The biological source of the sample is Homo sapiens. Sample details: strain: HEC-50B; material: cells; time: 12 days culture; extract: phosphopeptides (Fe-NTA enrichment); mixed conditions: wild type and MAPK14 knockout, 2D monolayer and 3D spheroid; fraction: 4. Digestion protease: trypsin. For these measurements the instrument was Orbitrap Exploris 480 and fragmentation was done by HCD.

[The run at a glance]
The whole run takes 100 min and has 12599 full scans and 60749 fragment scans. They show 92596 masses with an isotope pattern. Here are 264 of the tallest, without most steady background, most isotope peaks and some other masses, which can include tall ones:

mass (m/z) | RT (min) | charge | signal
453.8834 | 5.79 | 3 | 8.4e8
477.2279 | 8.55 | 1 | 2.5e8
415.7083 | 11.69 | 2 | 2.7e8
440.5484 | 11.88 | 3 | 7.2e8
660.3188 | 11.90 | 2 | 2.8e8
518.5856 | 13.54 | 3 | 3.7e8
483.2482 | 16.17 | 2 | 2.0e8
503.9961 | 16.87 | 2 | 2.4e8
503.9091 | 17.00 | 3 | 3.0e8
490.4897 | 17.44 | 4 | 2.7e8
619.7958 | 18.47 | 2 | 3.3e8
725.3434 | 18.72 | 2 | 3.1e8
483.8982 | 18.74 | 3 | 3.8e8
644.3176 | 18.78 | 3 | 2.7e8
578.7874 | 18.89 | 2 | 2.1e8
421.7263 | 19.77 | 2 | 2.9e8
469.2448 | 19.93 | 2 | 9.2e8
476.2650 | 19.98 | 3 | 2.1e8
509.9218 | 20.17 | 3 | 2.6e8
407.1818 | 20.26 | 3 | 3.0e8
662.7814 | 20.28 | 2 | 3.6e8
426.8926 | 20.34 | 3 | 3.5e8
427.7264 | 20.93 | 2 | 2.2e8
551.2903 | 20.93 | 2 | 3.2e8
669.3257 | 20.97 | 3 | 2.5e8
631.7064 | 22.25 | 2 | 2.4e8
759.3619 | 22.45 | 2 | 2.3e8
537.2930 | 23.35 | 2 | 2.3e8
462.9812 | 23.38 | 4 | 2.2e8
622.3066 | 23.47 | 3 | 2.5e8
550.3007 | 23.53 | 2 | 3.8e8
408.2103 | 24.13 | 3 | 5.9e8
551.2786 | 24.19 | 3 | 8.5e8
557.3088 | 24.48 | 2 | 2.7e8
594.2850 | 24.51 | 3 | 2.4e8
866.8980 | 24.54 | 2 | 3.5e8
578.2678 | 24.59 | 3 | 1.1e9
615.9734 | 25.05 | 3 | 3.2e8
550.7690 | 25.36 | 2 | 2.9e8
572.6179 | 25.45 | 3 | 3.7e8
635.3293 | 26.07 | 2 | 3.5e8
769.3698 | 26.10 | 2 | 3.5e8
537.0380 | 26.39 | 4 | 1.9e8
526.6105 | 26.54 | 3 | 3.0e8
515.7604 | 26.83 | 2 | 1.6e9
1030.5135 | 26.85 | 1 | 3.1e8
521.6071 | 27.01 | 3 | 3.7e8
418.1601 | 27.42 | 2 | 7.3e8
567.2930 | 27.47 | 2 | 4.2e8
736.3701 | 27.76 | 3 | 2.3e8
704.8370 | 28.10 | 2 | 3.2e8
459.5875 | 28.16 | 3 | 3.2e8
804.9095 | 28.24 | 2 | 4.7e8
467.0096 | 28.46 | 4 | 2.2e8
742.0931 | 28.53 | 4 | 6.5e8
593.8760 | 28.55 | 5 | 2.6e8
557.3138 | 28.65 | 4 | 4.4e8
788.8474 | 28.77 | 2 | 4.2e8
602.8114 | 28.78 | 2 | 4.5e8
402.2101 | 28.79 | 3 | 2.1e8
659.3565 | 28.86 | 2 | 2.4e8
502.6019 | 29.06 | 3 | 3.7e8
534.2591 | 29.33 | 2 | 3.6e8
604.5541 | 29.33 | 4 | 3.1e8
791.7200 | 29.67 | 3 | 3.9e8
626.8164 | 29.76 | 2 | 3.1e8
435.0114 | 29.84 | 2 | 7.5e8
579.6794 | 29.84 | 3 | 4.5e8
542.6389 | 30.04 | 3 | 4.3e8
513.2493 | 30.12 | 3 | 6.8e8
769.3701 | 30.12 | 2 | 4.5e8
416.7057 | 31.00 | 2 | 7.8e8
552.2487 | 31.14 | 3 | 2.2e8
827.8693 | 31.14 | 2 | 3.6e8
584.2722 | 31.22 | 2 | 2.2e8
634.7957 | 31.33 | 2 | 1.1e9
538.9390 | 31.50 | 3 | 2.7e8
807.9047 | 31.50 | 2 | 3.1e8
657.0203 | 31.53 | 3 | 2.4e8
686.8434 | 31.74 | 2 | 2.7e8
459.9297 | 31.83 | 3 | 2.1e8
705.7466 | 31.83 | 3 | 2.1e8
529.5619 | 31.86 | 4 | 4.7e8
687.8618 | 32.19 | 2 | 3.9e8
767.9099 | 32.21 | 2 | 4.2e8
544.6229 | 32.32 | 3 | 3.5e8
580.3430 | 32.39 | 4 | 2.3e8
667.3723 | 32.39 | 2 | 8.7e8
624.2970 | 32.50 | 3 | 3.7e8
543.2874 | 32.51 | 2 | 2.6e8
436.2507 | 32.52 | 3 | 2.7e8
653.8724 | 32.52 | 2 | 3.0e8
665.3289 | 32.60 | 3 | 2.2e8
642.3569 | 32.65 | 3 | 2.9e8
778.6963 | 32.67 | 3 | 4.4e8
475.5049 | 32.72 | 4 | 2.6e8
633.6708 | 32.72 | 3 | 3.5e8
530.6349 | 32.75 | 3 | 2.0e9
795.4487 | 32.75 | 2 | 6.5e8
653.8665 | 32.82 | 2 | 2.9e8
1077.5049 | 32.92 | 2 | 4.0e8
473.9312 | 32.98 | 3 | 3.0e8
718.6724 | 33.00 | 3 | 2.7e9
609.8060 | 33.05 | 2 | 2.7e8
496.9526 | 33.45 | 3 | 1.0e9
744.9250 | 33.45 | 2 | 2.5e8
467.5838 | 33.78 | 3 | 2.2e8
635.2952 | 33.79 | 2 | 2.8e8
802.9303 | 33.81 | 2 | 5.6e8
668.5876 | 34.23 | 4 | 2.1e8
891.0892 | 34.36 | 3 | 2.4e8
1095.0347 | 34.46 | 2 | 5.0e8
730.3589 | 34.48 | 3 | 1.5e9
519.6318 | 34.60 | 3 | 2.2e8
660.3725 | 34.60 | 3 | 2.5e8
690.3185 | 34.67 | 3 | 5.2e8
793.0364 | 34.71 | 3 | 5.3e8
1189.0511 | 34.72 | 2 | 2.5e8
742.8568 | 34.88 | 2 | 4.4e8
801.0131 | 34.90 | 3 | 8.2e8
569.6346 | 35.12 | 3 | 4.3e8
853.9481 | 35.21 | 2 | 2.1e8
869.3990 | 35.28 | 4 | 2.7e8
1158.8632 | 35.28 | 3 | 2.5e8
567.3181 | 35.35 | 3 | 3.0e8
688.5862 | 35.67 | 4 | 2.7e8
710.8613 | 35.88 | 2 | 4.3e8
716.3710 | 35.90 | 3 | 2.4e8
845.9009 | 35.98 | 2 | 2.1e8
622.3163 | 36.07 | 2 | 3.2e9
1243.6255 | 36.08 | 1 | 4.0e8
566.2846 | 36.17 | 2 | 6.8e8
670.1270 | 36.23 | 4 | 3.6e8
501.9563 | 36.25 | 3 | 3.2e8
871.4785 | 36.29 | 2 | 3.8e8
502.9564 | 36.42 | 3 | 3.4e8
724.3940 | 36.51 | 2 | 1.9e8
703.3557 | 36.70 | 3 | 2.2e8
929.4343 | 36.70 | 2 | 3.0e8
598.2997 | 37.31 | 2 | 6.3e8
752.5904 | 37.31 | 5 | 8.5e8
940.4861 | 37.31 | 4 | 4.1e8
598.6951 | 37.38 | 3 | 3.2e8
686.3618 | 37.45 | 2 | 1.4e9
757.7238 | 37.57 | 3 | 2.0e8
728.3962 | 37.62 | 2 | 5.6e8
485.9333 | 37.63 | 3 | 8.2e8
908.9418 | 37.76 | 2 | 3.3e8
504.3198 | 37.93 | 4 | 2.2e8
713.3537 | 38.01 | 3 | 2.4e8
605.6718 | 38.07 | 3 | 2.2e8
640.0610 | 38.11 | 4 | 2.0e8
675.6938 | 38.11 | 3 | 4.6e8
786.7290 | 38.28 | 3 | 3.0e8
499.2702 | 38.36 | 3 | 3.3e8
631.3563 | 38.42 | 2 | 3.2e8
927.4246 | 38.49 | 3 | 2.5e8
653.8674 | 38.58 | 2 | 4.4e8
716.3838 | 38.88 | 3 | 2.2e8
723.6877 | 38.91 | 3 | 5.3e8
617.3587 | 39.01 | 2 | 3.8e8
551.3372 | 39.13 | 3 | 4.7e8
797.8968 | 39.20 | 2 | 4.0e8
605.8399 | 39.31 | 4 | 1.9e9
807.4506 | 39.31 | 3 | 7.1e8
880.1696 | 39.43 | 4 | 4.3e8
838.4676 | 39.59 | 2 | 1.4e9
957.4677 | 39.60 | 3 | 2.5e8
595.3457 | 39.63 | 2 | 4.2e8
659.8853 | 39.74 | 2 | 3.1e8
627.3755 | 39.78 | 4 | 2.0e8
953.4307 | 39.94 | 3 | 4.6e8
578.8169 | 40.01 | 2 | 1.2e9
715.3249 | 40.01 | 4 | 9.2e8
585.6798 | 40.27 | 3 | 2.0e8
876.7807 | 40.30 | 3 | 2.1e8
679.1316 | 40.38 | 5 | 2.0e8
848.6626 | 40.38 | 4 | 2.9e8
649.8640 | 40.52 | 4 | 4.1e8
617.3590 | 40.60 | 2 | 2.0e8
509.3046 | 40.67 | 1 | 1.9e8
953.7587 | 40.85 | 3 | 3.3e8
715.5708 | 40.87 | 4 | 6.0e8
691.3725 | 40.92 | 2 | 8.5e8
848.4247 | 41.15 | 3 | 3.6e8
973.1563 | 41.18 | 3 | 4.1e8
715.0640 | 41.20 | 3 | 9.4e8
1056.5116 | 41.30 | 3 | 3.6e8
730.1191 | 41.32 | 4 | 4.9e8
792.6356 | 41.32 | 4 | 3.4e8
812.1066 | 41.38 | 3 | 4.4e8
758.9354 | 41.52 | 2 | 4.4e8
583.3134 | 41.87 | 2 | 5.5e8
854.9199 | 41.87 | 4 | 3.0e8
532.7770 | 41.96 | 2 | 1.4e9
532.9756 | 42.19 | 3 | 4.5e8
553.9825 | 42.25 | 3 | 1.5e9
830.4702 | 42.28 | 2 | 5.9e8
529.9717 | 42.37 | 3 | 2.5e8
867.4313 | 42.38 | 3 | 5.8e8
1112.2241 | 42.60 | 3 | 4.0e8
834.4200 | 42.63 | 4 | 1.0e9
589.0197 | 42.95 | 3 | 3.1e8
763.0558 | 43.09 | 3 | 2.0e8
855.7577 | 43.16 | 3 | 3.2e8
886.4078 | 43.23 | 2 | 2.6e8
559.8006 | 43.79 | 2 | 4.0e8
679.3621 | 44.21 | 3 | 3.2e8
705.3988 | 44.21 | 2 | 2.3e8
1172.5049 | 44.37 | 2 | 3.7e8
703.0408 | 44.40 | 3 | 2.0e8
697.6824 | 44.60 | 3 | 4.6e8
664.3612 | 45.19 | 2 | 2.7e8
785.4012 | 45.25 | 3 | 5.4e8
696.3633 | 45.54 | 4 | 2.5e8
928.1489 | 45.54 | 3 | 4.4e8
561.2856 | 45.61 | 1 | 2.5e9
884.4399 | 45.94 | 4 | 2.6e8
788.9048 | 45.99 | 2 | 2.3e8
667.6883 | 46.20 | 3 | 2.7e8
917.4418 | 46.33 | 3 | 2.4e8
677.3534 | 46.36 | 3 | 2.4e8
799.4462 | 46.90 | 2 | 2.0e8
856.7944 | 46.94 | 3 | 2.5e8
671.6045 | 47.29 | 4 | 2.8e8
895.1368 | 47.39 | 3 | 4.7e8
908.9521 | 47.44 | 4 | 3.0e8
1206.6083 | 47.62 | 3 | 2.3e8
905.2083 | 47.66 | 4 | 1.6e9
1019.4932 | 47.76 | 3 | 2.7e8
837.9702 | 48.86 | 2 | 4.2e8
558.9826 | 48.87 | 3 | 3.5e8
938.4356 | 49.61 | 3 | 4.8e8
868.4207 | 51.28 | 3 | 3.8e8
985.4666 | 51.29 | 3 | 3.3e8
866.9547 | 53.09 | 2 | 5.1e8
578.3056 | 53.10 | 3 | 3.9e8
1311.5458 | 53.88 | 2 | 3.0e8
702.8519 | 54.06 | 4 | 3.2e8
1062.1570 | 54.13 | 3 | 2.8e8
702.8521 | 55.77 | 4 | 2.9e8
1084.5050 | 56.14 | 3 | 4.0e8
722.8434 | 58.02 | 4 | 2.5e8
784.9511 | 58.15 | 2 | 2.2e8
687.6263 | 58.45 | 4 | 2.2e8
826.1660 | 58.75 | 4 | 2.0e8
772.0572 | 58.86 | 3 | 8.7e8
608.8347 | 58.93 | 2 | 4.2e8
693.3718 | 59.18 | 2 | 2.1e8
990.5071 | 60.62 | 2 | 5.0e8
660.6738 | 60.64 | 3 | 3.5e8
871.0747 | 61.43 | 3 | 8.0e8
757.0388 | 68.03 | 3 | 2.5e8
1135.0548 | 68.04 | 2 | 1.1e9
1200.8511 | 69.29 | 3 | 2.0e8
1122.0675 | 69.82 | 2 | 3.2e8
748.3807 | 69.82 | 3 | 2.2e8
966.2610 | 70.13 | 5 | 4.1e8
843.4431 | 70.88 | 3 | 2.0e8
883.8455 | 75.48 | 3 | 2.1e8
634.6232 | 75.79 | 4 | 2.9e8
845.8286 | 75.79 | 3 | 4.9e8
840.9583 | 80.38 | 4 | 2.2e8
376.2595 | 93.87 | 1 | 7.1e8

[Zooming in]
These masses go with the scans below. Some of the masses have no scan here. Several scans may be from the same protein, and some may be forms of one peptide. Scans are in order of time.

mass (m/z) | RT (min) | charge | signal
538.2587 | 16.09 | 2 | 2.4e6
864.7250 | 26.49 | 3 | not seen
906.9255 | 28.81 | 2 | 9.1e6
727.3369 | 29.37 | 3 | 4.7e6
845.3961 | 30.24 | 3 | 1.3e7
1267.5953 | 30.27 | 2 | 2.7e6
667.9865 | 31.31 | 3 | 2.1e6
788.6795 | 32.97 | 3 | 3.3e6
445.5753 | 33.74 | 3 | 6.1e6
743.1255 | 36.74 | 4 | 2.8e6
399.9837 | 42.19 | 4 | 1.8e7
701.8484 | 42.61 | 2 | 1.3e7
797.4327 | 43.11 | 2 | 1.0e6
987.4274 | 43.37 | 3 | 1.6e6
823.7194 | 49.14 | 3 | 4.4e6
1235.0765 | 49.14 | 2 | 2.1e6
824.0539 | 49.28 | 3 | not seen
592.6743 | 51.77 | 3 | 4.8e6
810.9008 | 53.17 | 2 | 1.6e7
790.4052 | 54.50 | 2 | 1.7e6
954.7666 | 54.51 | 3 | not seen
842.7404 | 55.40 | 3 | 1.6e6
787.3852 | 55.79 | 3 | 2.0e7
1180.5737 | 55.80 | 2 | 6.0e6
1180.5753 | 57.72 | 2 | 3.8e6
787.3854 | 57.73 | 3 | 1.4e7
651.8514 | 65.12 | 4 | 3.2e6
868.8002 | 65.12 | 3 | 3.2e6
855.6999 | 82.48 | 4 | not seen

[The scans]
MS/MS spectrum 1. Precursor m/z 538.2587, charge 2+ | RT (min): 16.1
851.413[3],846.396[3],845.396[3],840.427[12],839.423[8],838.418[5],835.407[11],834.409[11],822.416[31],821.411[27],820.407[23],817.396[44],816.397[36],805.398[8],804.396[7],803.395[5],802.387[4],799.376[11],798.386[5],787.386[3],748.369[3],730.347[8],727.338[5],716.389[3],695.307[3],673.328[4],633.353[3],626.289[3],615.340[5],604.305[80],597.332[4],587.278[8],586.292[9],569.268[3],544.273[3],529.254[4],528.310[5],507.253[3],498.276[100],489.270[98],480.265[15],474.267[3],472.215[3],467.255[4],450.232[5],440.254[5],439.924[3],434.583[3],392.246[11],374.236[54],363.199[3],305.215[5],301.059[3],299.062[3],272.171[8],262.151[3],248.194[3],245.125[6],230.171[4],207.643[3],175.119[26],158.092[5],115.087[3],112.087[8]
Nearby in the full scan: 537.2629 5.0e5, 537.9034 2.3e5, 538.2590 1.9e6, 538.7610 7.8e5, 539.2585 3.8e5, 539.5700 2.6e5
Potential peptides:
1. (+304.21)-S(+79.97)PGSTSR (prob. 0.99)
Source protein: Cyclin-dependent kinase 12 (CDK12, Q9NYV4)
Peak assignments:
p-98^2+ 489.270
y6 604.305
y1 175.119
y6-18 586.292
imm R-17 112.087
y6-17 587.278
y2-17 245.125
y1-17 158.092
y4 450.232
b4-98 615.340
b3-98 528.310
intact tag 305.215
p-18^2+ 529.254
b5-98 716.389
y3 363.199
b4-18 695.307
b3 626.289
y2 262.151
b1 472.215
b2 569.268
y5 507.253

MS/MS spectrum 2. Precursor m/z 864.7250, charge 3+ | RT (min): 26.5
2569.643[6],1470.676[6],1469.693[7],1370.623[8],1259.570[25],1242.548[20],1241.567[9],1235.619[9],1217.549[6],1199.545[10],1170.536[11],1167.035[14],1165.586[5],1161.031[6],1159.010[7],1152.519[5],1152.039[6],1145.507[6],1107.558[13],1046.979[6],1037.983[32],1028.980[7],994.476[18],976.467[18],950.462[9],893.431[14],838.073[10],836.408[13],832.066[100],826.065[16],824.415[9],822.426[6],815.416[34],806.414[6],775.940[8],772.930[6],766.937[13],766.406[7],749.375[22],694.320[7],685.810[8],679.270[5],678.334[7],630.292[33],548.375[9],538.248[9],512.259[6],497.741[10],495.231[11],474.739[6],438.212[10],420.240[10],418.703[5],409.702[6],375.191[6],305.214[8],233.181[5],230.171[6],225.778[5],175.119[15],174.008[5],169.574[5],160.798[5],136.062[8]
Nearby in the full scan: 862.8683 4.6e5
Potential peptides:
1. (+304.21)-DGSGGASGTLQPSSGGGSSNS(+79.97)RER (prob. 0.25)
2. (+304.21)-DGSGGASGTLQPSSGGGSS(+79.97)NSRER (prob. 0.20)
3. (+304.21)-DGSGGASGTLQPSSGGGS(+79.97)SNSRER (prob. 0.20)
4. (+304.21)-DGSGGASGTLQPSS(+79.97)GGGSSNSRER (prob. 0.15)
5. none of these (prob. 0.20)
Same sequence; the site is what is uncertain.
Source protein: Cyclin-dependent kinase 12 (CDK12, Q9NYV4)
Peak assignments for the first candidate:
p-98^3+ 832.066
y13-98^2+ 630.292
y23-98^2+ 1037.983
y13-98 1259.570
b6 749.375
b9 994.476
b9-18 976.467
y1 175.119
b8 893.431
b10 1107.558
b7 836.408
b1 420.240
b11 1235.619
y11-98^2+ 538.248
intact tag 305.214
b5 678.334
y14-98^2+ 694.320
y13^2+ 679.270

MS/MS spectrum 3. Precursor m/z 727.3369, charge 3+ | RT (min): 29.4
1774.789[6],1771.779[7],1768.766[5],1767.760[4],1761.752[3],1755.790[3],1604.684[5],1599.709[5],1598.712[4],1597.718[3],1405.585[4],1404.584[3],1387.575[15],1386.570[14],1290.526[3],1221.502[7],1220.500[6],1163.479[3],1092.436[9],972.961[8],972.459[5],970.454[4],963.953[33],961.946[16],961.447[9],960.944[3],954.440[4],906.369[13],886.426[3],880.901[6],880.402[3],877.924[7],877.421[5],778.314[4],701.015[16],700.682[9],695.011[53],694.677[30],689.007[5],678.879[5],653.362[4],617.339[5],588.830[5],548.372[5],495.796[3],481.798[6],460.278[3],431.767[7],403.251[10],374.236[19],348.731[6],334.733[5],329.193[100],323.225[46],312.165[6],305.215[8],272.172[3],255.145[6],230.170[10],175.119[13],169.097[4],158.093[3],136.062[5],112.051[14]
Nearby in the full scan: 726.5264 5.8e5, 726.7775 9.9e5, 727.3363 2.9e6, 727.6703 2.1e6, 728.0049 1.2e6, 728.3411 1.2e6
Potential peptides: no confident match

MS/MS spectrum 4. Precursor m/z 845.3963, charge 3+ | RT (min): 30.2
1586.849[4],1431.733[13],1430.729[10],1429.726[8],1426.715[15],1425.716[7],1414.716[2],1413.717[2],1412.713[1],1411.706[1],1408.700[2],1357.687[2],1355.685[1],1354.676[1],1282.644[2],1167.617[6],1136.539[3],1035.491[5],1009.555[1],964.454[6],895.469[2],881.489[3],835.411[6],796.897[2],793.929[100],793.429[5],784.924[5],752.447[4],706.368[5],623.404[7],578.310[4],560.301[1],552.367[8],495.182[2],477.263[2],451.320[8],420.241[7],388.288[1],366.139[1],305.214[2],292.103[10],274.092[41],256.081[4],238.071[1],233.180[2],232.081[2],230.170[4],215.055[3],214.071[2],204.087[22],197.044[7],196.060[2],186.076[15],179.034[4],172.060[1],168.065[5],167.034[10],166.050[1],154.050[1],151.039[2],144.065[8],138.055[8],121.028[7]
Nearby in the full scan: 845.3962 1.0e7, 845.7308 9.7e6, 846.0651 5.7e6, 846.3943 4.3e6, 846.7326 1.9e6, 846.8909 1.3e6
Potential peptides:
1. (+304.21)-DGTQEEATK(+304.21) + O-linked sugar of composition HexNAc1Hex1NeuAc2 (+947.323 Da) (site open) (prob. 0.90)
Source protein: Endoplasmic reticulum mannosyl-oligosaccharide 1,2-alpha-mannosidase (MAN1B1, Q9UKM7)
Peak assignments:
Y0^2+ 793.929
NeuAc-H2O 274.092
HexNAc 204.087
HexNAc-H2O 186.076
NeuAc 292.103
y2 552.367
HexNAc fragment 138.055
y1 451.320
HexNAc fragment 144.065
b1 420.241
y3 623.404
b6 964.454
b5 835.411
y8 1167.617
b4 706.368
b7 1035.491
HexNAc-2H2O 168.065
b3 578.310
Y0 1586.849
y4 752.447
b8 1136.539
y5 881.489
intact tag 305.214
Y1^2+ 895.469
b2 477.263
y6 1009.555
HexHexNAc 366.139
b3-18 560.301

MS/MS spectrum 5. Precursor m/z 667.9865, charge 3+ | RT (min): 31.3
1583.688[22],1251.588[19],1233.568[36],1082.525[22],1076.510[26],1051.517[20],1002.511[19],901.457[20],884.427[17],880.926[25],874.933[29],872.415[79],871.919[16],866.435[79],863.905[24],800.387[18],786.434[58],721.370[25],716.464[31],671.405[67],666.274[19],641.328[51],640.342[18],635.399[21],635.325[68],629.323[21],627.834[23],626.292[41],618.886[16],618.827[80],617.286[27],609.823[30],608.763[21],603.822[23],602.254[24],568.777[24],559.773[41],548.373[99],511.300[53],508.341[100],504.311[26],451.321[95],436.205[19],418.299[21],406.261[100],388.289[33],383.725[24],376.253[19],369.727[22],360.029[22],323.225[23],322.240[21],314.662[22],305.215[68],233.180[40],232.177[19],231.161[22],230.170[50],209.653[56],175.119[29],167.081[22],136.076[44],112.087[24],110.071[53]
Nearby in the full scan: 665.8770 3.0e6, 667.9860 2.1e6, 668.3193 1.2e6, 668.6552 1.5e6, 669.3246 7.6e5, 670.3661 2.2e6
Potential peptides:
1. (+304.21)-RS(+79.97)NEETDDYGK(+304.21) (prob. 0.99)
Source protein: Cyclin-dependent kinase 12 (CDK12, Q9NYV4)
Peak assignments:
y2 508.341
y1 451.321
p-98^3+ 635.325
intact tag 305.215
y3 671.405
y4 786.434
imm Y 136.076
b7-98^2+ 559.773
b8-98 1233.568
b8-98^2+ 617.286
imm R-17 112.087
b2^2+ 314.662
b1^2+ 231.161
b7^2+ 608.763
y5 901.457
b4^2+ 436.205
b8^2+ 666.274
y6 1002.511
y5-17 884.427

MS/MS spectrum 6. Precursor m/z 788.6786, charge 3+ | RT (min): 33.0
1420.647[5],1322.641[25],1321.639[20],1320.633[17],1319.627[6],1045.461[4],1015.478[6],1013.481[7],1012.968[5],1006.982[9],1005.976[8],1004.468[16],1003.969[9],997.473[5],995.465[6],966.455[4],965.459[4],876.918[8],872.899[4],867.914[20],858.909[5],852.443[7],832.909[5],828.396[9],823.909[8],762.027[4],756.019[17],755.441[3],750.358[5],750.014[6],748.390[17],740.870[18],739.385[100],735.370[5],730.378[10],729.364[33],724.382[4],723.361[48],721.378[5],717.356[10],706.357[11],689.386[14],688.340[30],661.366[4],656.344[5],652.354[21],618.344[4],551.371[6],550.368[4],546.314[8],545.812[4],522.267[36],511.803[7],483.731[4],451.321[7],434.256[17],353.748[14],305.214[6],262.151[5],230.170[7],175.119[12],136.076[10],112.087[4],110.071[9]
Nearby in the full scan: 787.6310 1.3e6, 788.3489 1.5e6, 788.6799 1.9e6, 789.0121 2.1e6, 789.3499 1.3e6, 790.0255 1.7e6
Potential peptides:
1. (+304.21)-EPSAYQSSTRS(+79.97)PS(+79.97)PYSR (prob. 0.90)
Source protein: Cyclin-dependent kinase 12 (CDK12, Q9NYV4)
Peak assignments:
y4 522.267
y6-98 688.340
b11-98^2+ 740.870
p-98^3+ 756.019
b1 434.256
y1 175.119
b10^2+ 706.357
imm Y 136.076
b5 852.443
intact tag 305.214
y2 262.151
imm R-17 112.087
b3 618.344
b13-98^2+ 872.899

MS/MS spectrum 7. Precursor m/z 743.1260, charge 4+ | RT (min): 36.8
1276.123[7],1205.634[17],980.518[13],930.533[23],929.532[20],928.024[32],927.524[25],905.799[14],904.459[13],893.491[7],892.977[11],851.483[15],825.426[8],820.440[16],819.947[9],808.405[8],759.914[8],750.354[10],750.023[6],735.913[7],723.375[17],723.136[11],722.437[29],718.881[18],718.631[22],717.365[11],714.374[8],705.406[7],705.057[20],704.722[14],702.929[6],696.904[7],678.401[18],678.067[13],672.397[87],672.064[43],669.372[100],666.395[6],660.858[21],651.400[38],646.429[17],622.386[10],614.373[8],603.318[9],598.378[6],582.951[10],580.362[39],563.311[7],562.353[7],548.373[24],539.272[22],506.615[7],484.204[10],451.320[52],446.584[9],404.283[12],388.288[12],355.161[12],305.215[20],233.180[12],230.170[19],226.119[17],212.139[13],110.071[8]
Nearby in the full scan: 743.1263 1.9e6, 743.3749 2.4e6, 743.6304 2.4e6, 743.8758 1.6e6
Potential peptides:
1. (+304.21)-NSGPQGPRRT(+79.97)PTMPQEEAAEK(+304.21) (prob. 0.95)
Source protein: a variant or close relative of Cyclin-dependent kinase 12 (CDK12, Q9NYV4)
Peak assignments:
b10-98^2+ 669.372
y1 451.320
y2 580.362
y3 651.400
y4 722.437
p-98^4+ 718.631
intact tag 305.215
p-98^4+ 13C 718.881
y8 1205.634
y5 851.483
y6 980.518
int PQE 355.161
b17^3+ 13C 750.354
int PQEE 484.204
y8^2+ 603.318
b12-18^2+ 808.405
y2-18 562.353
b3 563.311
y4-17 705.406
y20^2+ 1276.123
b17^3+ 750.023

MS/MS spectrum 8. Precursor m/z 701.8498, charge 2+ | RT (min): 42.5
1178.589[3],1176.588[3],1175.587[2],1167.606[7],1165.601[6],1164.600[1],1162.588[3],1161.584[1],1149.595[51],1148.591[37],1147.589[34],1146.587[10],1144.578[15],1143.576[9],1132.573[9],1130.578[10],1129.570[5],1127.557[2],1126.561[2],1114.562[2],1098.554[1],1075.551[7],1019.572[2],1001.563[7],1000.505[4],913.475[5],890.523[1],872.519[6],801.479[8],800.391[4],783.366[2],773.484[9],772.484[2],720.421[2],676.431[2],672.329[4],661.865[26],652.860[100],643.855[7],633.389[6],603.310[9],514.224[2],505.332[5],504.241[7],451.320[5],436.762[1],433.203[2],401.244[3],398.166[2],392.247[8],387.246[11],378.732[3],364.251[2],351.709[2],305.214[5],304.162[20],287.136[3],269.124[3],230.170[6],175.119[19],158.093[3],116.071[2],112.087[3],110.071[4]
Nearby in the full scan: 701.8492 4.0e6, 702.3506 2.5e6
Potential peptides:
1. (+304.21)-SLQS(+79.97)VAEER (prob. 0.99)
Source protein: Large ribosomal subunit protein eL15 (RPL15, P61313)
Peak assignments:
p-98^2+ 652.860
y2 304.162
y1 175.119
y5 603.310
b1 392.247
b5-98 801.479
b7-98 1001.563
y4 504.241
b6-98 872.519
b3 633.389
y8-98 913.475
b2 505.332
intact tag 305.214
y6-98 672.329
b4 800.391
imm R-17 112.087
y1-17 158.093
y2-17 287.136
y3 433.203
b4-17 783.366
a1 364.251

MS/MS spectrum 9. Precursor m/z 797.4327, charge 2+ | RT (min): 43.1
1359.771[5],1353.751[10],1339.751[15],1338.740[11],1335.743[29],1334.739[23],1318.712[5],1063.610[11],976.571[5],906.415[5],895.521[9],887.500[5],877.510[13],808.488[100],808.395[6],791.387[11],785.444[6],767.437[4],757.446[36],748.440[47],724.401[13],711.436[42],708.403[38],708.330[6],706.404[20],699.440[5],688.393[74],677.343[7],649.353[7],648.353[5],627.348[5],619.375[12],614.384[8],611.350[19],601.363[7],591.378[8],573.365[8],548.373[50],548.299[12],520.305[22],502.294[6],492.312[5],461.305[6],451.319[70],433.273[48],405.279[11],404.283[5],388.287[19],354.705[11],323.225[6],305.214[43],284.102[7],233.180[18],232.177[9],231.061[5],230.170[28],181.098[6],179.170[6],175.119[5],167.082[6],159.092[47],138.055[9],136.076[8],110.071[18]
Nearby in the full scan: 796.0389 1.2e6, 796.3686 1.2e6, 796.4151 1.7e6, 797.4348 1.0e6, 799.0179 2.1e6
Potential peptides:
1. (+304.21)-QSVS(+79.97)PPYK(+304.21) (prob. 0.98)
Source protein: Cyclin-dependent kinase 12 (CDK12, Q9NYV4)
Peak assignments:
y4 808.488
b4-98 688.393
y1 451.319
b1 433.273
p-98^2+ 748.440
intact tag 305.214
y3 711.436
b2 520.305
y5-98 877.510
b3 619.375
y7-98 1063.610
a1 405.279
a3 591.378
y2 614.384
imm Y 136.076
b3-18 601.363
b5-98 785.444
b2-18 502.294
a2 492.312
y6-98 976.571

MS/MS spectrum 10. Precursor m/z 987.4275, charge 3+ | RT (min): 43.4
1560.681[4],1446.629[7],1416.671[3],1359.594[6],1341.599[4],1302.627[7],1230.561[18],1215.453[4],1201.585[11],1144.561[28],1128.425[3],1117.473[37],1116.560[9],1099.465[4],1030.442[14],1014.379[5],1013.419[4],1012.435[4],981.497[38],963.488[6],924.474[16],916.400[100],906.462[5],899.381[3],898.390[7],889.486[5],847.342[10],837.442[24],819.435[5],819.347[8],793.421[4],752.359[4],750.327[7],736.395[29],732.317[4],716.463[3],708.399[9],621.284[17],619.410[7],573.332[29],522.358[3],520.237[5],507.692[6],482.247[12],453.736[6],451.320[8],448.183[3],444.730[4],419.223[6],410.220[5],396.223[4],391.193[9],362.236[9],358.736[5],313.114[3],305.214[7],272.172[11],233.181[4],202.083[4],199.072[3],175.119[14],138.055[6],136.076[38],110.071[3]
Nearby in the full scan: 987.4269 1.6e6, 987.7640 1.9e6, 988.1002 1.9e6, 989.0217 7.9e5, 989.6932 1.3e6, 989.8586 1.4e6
Potential peptides:
1. (+304.21)-GPNYTSGYGTNSELSNPS(+79.97)ETESER (prob. 0.99)
Source protein: RNA-binding protein FXR1 (FXR1, P51114)
Peak assignments:
y8-98 916.400
b7 981.497
imm Y 136.076
y10-98 1117.473
b4 736.395
b3 573.332
b8 1144.561
b5 837.442
y11-98 1230.561
y5 621.284
b6 924.474
y9-98 1030.442
y1 175.119
b9 1201.585
a4 708.399
a8 1116.560
y3 391.193
b1 362.236
y7-98 819.347
y6 750.327
intact tag 305.214
b10 1302.627
y13-98 1446.629
b7-18 963.488
y12-98 1359.594
y8^2+ 507.692
b6-18 906.462
y4 520.237
b5-18 819.435
y8 1014.379
y14-98 1560.681
int NS 202.083
y10 1215.453
y6-18 732.317
b11 1416.671
y9 1128.425

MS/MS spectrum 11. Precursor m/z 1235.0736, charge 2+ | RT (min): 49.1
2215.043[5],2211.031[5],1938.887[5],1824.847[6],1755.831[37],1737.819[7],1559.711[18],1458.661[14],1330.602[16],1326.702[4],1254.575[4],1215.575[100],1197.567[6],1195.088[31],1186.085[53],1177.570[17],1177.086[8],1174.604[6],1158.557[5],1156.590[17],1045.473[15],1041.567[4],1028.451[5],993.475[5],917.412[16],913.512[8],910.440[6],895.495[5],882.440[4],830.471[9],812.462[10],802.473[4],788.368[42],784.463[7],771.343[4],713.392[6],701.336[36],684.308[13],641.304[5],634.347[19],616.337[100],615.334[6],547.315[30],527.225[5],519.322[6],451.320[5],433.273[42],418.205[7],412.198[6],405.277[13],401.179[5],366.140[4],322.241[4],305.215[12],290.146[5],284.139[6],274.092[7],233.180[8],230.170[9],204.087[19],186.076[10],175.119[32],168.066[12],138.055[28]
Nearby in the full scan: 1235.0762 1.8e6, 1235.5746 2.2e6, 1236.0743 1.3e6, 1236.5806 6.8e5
Potential peptides:
1. (+304.21)-QNS(+79.97)PVTQDGIQESPWQDR (prob. 0.99)
Source protein: Breast cancer anti-estrogen resistance protein 3 (BCAR3, O75815)
Peak assignments:
b3-98 616.337
y10 1215.575
p-98^2+ 1186.085
b1 433.273
y6 788.368
y15 1755.831
y5 701.336
y1 175.119
b2 547.315
y13 1559.711
b8-98 1156.590
y7 917.412
y11 1330.602
y8 1045.473
y12 1458.661
a1 405.277
y5-17 684.308
intact tag 305.215
b5-98 812.462
b6-98 913.512
y3 418.205
y15-18 1737.819
b5 910.440
y10-18 1197.567
b4-98 713.392
int PW 284.139
y16-98 1824.847
a2 519.322
int PWQ 412.198
y2 290.146
b6-18 993.475
y17-98 1938.887
y9 1158.557
int PWQD 527.225
y8-17 1028.451
y3-17 401.179
b7-98 1041.567
b8 1254.575
a5 882.440
y6-17 771.343
b10-98 1326.702

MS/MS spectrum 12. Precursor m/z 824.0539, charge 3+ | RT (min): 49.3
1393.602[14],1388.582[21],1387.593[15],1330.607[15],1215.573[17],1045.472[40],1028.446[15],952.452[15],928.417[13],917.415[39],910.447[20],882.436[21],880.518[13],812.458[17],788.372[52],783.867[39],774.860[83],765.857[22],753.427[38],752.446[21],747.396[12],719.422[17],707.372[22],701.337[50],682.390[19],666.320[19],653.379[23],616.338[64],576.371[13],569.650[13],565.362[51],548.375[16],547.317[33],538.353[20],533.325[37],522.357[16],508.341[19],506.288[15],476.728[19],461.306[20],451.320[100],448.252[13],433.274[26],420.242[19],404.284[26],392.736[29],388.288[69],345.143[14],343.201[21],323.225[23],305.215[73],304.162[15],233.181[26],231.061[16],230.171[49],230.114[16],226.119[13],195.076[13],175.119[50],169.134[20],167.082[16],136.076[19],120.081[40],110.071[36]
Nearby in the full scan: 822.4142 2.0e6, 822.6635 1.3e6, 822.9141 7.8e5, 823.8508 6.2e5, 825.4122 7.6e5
Potential peptides:
1. (+304.21)-QNS(+79.97)PVTQDGIQESPWQDR via the M+1 peak (prob. 0.99)
Source protein: Breast cancer anti-estrogen resistance protein 3 (BCAR3, O75815)
Peak assignments:
intact tag 305.215
b3-98 616.338
y6 788.372
y1 175.119
y5 701.337
y8 1045.472
y7 917.415
b2 547.317
b1 433.274
b5 910.447
y10 1215.573
b5-98 812.458
y11 1330.607
y8-17 1028.446
int TQD 345.143

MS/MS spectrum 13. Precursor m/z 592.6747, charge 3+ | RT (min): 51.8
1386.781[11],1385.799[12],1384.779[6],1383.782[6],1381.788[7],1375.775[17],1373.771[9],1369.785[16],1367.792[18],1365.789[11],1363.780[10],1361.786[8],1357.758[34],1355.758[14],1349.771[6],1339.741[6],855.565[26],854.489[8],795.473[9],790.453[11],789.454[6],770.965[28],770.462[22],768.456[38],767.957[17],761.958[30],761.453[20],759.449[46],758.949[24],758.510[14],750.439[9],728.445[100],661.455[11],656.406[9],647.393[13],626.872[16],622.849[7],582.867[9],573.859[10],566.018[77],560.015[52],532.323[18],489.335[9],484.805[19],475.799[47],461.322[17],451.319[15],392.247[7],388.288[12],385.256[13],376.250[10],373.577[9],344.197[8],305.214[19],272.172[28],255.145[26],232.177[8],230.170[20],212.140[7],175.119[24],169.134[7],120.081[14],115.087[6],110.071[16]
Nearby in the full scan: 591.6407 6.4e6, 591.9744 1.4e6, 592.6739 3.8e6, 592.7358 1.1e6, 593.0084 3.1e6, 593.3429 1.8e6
Potential peptides:
1. (+304.21)-SK(+304.21)GS(+79.97)PVFLPR (prob. 0.99)
Source protein: Cyclin-dependent kinase 12 (CDK12, Q9NYV4)
Peak assignments:
y6 728.445
p-98^3+ 560.015
b4-98^2+ 475.799
y2 272.172
y2-17 255.145
y1 175.119
intact tag 305.214
y4 532.323
imm F 120.081
y3 385.256
b7-98^2+ 647.393
b6-98^2+ 573.859
int PVF 344.197
y8-98 854.489
b1 392.247
b6^2+ 622.849
y9 1384.779

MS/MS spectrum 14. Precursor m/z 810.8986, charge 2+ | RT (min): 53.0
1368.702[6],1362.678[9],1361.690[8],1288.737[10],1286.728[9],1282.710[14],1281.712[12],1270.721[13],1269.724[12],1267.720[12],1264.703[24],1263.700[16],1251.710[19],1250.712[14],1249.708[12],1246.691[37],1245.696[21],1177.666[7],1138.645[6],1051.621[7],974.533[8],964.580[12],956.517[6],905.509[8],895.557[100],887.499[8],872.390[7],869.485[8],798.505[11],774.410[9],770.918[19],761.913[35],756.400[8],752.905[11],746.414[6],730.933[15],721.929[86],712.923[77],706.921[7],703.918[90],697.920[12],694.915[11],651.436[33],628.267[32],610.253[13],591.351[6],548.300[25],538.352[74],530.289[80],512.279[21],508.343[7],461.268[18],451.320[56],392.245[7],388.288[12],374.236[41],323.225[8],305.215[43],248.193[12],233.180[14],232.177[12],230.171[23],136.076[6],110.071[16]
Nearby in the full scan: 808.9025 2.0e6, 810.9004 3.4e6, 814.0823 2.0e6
Potential peptides:
1. (+304.21)-S(+79.97)SS(+79.97)PFLSK(+304.21) (prob. 0.55)
2. (+304.21)-SS(+79.97)S(+79.97)PFLSK(+304.21) (prob. 0.40)
Same sequence; the site is what is uncertain.
Source protein: Cyclin-dependent kinase 12 (CDK12, Q9NYV4)
Peak assignments for the first candidate:
y5 895.557
y2 538.352
y1 451.320
intact tag 305.215
p-98^2+ 761.913
y3 651.436
b3-98 628.267
b2-98 461.268
y6-98 964.580
y4 798.505
b5-98 872.390

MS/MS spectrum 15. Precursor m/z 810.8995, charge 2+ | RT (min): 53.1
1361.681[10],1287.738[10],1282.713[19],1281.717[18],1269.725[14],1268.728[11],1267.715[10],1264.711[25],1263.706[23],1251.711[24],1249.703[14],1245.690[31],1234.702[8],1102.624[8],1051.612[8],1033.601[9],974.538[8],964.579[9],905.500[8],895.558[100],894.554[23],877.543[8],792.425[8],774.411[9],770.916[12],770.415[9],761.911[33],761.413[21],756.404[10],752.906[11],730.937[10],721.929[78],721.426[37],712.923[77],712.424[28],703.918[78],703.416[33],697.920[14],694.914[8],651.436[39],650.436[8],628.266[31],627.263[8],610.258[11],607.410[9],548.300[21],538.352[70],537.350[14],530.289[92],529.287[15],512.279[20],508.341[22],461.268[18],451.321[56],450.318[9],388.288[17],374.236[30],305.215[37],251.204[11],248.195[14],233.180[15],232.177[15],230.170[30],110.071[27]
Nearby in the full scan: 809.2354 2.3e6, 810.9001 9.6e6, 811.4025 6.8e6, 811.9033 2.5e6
Potential peptides:
1. (+304.21)-S(+79.97)SS(+79.97)PFLSK(+304.21) (prob. 0.98)
Source protein: Cyclin-dependent kinase 12 (CDK12, Q9NYV4)
Peak assignments:
y5 895.558
y2 538.352
y1 451.321
y3 651.436
intact tag 305.215
p-98^2+ 761.911
b3-98 628.266
b2-98 461.268
y6-98 964.579
y5-18 877.543
y7-98 1051.612

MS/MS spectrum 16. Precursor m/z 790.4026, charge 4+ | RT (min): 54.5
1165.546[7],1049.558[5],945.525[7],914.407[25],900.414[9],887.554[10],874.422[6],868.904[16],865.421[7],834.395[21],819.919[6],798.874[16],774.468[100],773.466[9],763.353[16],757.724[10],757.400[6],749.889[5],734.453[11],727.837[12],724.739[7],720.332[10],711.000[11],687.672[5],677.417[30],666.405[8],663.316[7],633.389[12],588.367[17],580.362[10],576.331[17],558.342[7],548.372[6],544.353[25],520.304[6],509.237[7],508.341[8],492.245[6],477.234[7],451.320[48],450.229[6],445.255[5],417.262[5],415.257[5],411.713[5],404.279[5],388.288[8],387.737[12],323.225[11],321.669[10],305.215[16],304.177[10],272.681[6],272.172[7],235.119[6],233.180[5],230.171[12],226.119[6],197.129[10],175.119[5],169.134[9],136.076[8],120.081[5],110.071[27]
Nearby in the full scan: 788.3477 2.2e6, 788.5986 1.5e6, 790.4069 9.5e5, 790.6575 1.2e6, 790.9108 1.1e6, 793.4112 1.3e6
Potential peptides:
1. (+304.21)-RT(+79.97)PTMPQEEAAAC(+57.02)PPHILPPEK(+304.21) (prob. 0.98)
Source protein: Cyclin-dependent kinase 12 (CDK12, Q9NYV4)
Peak assignments:
y4 774.468
y1 451.320
y3 677.417
imm H 110.071
b2-98 544.353
b13^2+ 914.407
b12^2+ 834.395
b11^2+ 798.874
b10^2+ 763.353
intact tag 305.215
y4^2+ 387.737
b9^2+ 727.837
b2^2+ 321.669
b16^3+ 720.332
y2 580.362
y5 887.554
y9^2+ 666.405
b13-98^2+ 865.421
b8^2+ 663.316
b5-18^2+ 477.234
int PPHIL 558.342
int PH 235.119
int PQ 226.119
b2-98^2+ 272.681
b11-98^2+ 749.889
b4-18^2+ 411.713
int PPHI 445.255

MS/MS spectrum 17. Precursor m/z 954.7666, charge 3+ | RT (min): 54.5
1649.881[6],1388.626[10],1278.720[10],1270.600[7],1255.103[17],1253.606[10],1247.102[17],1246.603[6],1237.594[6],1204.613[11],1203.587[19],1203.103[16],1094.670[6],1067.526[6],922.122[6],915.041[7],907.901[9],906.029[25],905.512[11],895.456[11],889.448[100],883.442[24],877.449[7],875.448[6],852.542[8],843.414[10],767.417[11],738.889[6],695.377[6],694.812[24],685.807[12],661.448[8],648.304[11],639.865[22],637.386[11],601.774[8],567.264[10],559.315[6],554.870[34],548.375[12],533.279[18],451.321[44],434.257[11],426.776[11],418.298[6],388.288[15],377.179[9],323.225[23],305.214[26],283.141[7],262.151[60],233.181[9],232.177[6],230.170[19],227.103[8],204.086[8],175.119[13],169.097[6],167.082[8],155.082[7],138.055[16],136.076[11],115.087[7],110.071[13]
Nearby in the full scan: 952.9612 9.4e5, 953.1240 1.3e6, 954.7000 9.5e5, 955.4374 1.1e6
Potential peptides:
1. (+304.21)-K(+304.21)DELS(+79.97)DWS(+79.97)LAGEDDRDSR (prob. 0.99)
Source protein: RNA-binding protein FXR1 (FXR1, P51114)
Peak assignments:
y2 262.151
intact tag 305.214
y12-98^2+ 694.812
b6-98^2+ 639.865
y4 533.279
y1 175.119
b2^2+ 426.776
y5 648.304
y12-98 1388.626
b6-98 1278.720
y10^2+ 567.264
y3 377.179
y11-98^2+ 601.774
b2 852.542
b4 1094.670

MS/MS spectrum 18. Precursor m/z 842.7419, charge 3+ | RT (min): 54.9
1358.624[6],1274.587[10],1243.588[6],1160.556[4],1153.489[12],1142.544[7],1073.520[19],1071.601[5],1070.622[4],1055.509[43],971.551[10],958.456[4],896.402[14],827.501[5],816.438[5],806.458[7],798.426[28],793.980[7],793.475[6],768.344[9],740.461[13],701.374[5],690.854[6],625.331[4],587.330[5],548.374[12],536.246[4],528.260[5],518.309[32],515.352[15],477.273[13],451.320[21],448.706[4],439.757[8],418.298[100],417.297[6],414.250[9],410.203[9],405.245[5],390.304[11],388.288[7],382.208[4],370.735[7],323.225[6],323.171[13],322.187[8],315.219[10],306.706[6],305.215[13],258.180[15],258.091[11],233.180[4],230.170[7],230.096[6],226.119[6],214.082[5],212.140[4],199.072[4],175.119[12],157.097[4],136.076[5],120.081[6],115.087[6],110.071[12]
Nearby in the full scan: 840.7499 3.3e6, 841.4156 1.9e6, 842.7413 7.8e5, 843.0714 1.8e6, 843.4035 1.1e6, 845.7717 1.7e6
Potential peptides:
1. (+304.21)-LPPQSSGVDTSPC(+57.02)PNS(+79.97)PVFR (prob. 0.99)
Source protein: Breast cancer anti-estrogen resistance protein 3 (BCAR3, O75815)
Peak assignments:
b1 418.298
y9-98 1055.509
y4 518.309
y7-98 798.426
b2 515.352
y7 896.402
intact tag 305.215
b4 740.461
int PPQ 323.171
y1 175.119
y9 1153.489
int PC(+57.02) 258.091
a1 390.304
b7 971.551
int PPQS 410.203
y2 322.187
y10-98 1142.544
int PQ 226.119
int PC(+57.02)-28 230.096
y11-98 1243.588
imm F 120.081
y12-98 1358.624
y6-98 701.374
y5-98 587.330
b5 827.501
y9-98^2+ 528.260
b8 1070.622
y7^2+ 448.706
int GV 157.097
y8-98 958.456

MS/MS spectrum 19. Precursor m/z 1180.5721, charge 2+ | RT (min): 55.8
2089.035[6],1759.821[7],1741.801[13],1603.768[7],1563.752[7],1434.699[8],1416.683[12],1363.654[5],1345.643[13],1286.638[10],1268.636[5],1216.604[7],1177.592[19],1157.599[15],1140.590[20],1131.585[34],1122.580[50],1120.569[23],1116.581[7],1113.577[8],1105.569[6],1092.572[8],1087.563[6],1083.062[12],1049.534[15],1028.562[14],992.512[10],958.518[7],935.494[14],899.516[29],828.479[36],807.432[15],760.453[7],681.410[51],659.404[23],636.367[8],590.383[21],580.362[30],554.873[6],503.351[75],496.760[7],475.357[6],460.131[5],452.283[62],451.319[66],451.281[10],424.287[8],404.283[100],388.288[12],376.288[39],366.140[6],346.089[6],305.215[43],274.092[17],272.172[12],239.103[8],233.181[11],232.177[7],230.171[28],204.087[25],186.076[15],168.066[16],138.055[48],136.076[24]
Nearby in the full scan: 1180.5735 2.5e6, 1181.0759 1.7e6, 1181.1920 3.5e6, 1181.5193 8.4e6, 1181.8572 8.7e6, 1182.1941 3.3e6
Potential peptides:
1. (+304.21)-VVSS(+79.97)TSEEEEAFTEK(+304.21) (prob. 0.90)
Source protein: Oxidation resistance protein 1 (OXR1, Q8N573)
Peak assignments:
b1 404.283
b2 503.351
y1 451.319
y3 681.410
intact tag 305.215
a1 376.288
y4 828.479
p-98^2+ 1131.585
y2 580.362
y5 899.516
b4-98 659.404
b3 590.383
y7 1157.599
y6 1028.562
y8 1286.638
b11-98 1434.699
y11 1603.768
b5-98 760.453
y13-98 1759.821
a2 475.357
b8-98 1105.569
y8-18 1268.636
b10-98 1363.654

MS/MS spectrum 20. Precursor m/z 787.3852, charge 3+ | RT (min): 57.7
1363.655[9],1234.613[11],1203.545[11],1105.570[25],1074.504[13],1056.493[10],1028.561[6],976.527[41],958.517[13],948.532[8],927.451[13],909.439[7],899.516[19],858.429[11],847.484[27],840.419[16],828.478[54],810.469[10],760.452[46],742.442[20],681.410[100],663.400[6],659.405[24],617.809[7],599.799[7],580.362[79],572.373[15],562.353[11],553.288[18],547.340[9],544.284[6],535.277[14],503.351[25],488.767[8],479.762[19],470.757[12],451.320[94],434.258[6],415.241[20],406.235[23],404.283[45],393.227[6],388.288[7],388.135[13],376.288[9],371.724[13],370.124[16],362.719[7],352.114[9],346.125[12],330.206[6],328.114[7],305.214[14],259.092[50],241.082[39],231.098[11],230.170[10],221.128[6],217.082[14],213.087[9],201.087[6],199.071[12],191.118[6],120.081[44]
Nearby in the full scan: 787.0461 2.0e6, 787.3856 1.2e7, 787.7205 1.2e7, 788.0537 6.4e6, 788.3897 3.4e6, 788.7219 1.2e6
The same neutral mass as scan 19, at another charge, but 2 min later. A modification may sit on another residue here, which would move the fragments between the two sites. The peaks in common include that scan's b1, b2, y1, y2, y3, y4, y5 and y6.
Potential peptides:
1. (+304.21)-VVS(+79.97)STSEEEEAFTEK(+304.21) (prob. 0.95)
Source protein: Oxidation resistance protein 1 (OXR1, Q8N573)
Peak assignments:
y3 681.410
y1 451.320
y2 580.362
y4 828.478
int EE 259.092
b5-98 760.452
b1 404.283
imm F 120.081
b7-98 976.527
int EE-18 241.082
b6-98 847.484
b8-98 1105.570
b2 503.351
b4-98 659.405
y5 899.516
b5-18 840.419
int EEE-18 370.124
b3-98 572.373
int SE 217.082
intact tag 305.214
int EEE 388.135
b7 1074.504
b6-18 927.451
int SE-18 199.071
int SEE 346.125
b5 858.429
y2-18 562.353
b9-98 1234.613
int TE 231.098
b8 1203.545
y4-18 810.469
b7-18 1056.493
a1 376.288
b10-98 1363.655
int TE-18 213.087
int SEE-18 328.114
int EA 201.087
y3-18 663.400
y6 1028.561

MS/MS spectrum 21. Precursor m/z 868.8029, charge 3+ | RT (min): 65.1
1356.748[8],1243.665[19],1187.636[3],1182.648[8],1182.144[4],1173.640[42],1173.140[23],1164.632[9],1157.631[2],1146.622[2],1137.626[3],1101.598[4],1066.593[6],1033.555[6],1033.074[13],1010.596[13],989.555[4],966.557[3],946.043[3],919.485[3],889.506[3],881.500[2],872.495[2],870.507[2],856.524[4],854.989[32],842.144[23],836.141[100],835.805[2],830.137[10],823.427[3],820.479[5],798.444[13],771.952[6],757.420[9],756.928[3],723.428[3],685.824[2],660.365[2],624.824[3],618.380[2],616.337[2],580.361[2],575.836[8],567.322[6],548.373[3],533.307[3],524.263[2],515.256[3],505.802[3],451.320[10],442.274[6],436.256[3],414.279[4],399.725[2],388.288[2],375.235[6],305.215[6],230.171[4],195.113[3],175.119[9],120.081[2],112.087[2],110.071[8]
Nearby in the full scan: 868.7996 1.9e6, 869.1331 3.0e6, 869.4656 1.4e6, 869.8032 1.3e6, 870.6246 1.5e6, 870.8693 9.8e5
Potential peptides:
1. (+304.21)-HSSIS(+79.97)PVRLPLNSSLGAELSR (prob. 0.99)
Source protein: Cyclin-dependent kinase 12 (CDK12, Q9NYV4)
Peak assignments:
p-98^3+ 836.141
y16^2+ 854.989
y12 1243.665
y20-98^2+ 1033.074
b5-98 798.444
y1 175.119
imm H 110.071
y13 1356.748
b8-98^2+ 575.836
b18-98^2+ 1066.593
b1 442.274
intact tag 305.215
y3 375.235
y19-98^2+ 989.555
a1 414.279
y9 919.485
y17-98^2+ 889.506
y18-98^2+ 946.043
y14^2+ 756.928
b16-98^2+ 966.557
b8^2+ 624.824
y11 1146.622
b14-98^2+ 881.500
b3 616.337
b5-98^2+ 399.725
imm R-17 112.087

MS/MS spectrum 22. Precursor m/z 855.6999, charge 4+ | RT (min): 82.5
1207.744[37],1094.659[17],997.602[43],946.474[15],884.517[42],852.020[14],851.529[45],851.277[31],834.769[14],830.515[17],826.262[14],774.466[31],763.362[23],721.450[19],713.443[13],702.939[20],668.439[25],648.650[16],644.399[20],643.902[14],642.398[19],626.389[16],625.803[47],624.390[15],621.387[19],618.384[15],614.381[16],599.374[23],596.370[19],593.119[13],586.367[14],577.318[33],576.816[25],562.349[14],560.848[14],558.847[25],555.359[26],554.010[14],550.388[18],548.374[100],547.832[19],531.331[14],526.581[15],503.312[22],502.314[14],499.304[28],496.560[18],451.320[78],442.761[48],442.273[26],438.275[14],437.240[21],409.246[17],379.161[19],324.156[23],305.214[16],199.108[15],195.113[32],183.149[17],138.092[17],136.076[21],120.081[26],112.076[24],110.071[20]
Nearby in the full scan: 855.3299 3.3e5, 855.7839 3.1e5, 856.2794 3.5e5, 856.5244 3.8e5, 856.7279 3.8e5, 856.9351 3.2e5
Potential peptides:
1. (+304.21)-HLLTDLPLPPELPGGDLSPPDS(+79.97)PEPK(+304.21) (prob. 0.85)
2. none of these (prob. 0.15)
Source protein: Cyclin-dependent kinase 12 (CDK12, Q9NYV4)
Peak assignments:
y2 548.374
y1 451.320
b5^2+ 442.761
y8^2+ 625.803
b6 997.602
b5 884.517
b8 1207.744
y8-98^2+ 13C 577.318
int PP 195.113
y4 774.466
b6^2+ 499.304
b2 555.359
b1 442.273
y8-98^2+ 576.816
b3 668.439
int PPE 324.156
int LPPE 437.240
b9-18^2+ 13C 644.399
imm H 110.071
b7^2+ 547.832
b7 1094.659
intact tag 305.214
b9-18^2+ 643.902

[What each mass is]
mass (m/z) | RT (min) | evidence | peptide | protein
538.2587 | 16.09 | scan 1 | (+304.21)-S(+79.97)PGSTSR | CDK12
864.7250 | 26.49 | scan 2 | (+304.21)-DGSGGASGTLQPSSGGGSSNS(+79.97)RER (site uncertain) | CDK12
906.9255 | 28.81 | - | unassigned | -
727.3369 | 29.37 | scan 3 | unassigned | -
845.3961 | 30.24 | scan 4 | (+304.21)-DGTQEEATK(+304.21) plus O-linked sugar of composition HexNAc1Hex1NeuAc2 (+947.323 Da), site not determined | MAN1B1
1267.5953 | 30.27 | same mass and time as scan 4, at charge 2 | (+304.21)-DGTQEEATK(+304.21), carrying O-linked sugar of composition HexNAc1Hex1NeuAc2 (+947.323 Da) at an undetermined site | MAN1B1
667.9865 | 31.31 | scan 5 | (+304.21)-RS(+79.97)NEETDDYGK(+304.21) | CDK12
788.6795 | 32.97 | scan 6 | (+304.21)-EPSAYQSSTRS(+79.97)PS(+79.97)PYSR | CDK12
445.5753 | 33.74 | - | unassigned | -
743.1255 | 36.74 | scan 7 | (+304.21)-NSGPQGPRRT(+79.97)PTMPQEEAAEK(+304.21) | a variant or close relative of CDK12
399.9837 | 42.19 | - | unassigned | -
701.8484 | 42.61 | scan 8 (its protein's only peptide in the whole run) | (+304.21)-SLQS(+79.97)VAEER | RPL15 (rests on one peptide)
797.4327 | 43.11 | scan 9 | (+304.21)-QSVS(+79.97)PPYK(+304.21) | CDK12
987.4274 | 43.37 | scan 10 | (+304.21)-GPNYTSGYGTNSELSNPS(+79.97)ETESER | FXR1
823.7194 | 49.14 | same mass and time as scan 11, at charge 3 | (+304.21)-QNS(+79.97)PVTQDGIQESPWQDR | BCAR3
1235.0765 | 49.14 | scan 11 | (+304.21)-QNS(+79.97)PVTQDGIQESPWQDR | BCAR3
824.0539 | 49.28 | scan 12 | (+304.21)-QNS(+79.97)PVTQDGIQESPWQDR via the M+1 peak | BCAR3
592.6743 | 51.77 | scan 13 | (+304.21)-SK(+304.21)GS(+79.97)PVFLPR | CDK12
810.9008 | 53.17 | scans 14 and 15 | (+304.21)-S(+79.97)SS(+79.97)PFLSK(+304.21) | CDK12
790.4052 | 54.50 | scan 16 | (+304.21)-RT(+79.97)PTMPQEEAAAC(+57.02)PPHILPPEK(+304.21) | CDK12
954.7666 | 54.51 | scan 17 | (+304.21)-K(+304.21)DELS(+79.97)DWS(+79.97)LAGEDDRDSR | FXR1
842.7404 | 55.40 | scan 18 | (+304.21)-LPPQSSGVDTSPC(+57.02)PNS(+79.97)PVFR | BCAR3
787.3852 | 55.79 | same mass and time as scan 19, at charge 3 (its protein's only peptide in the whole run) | (+304.21)-VVSS(+79.97)TSEEEEAFTEK(+304.21) | OXR1 (rests on one peptide)
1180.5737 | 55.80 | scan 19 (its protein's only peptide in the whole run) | (+304.21)-VVSS(+79.97)TSEEEEAFTEK(+304.21) | OXR1 (rests on one peptide)
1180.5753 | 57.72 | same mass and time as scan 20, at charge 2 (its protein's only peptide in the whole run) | (+304.21)-VVS(+79.97)STSEEEEAFTEK(+304.21) | OXR1 (rests on one peptide)
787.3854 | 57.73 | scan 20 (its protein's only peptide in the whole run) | (+304.21)-VVS(+79.97)STSEEEEAFTEK(+304.21) | OXR1 (rests on one peptide)
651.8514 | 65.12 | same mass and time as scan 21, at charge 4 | (+304.21)-HSSIS(+79.97)PVRLPLNSSLGAELSR | CDK12
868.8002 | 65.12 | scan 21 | (+304.21)-HSSIS(+79.97)PVRLPLNSSLGAELSR | CDK12
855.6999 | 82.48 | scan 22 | (+304.21)-HLLTDLPLPPELPGGDLSPPDS(+79.97)PEPK(+304.21) | CDK12

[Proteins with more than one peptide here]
- Scans 1, 2, 5, 6, 7, 9, 13, 14, 15, 16, 21 and 22: 11 peptides of Cyclin-dependent kinase 12 (CDK12, Q9NYV4) or of its close relatives.
- Scans 10 and 17: 2 peptides of RNA-binding protein FXR1 (FXR1, P51114). These scans cover residues 392-433 of its 621 residues.
- Scans 11, 12 and 18: 2 peptides of Breast cancer anti-estrogen resistance protein 3 (BCAR3, O75815). These scans cover residues 81-98 and 348-367 of its 825 residues.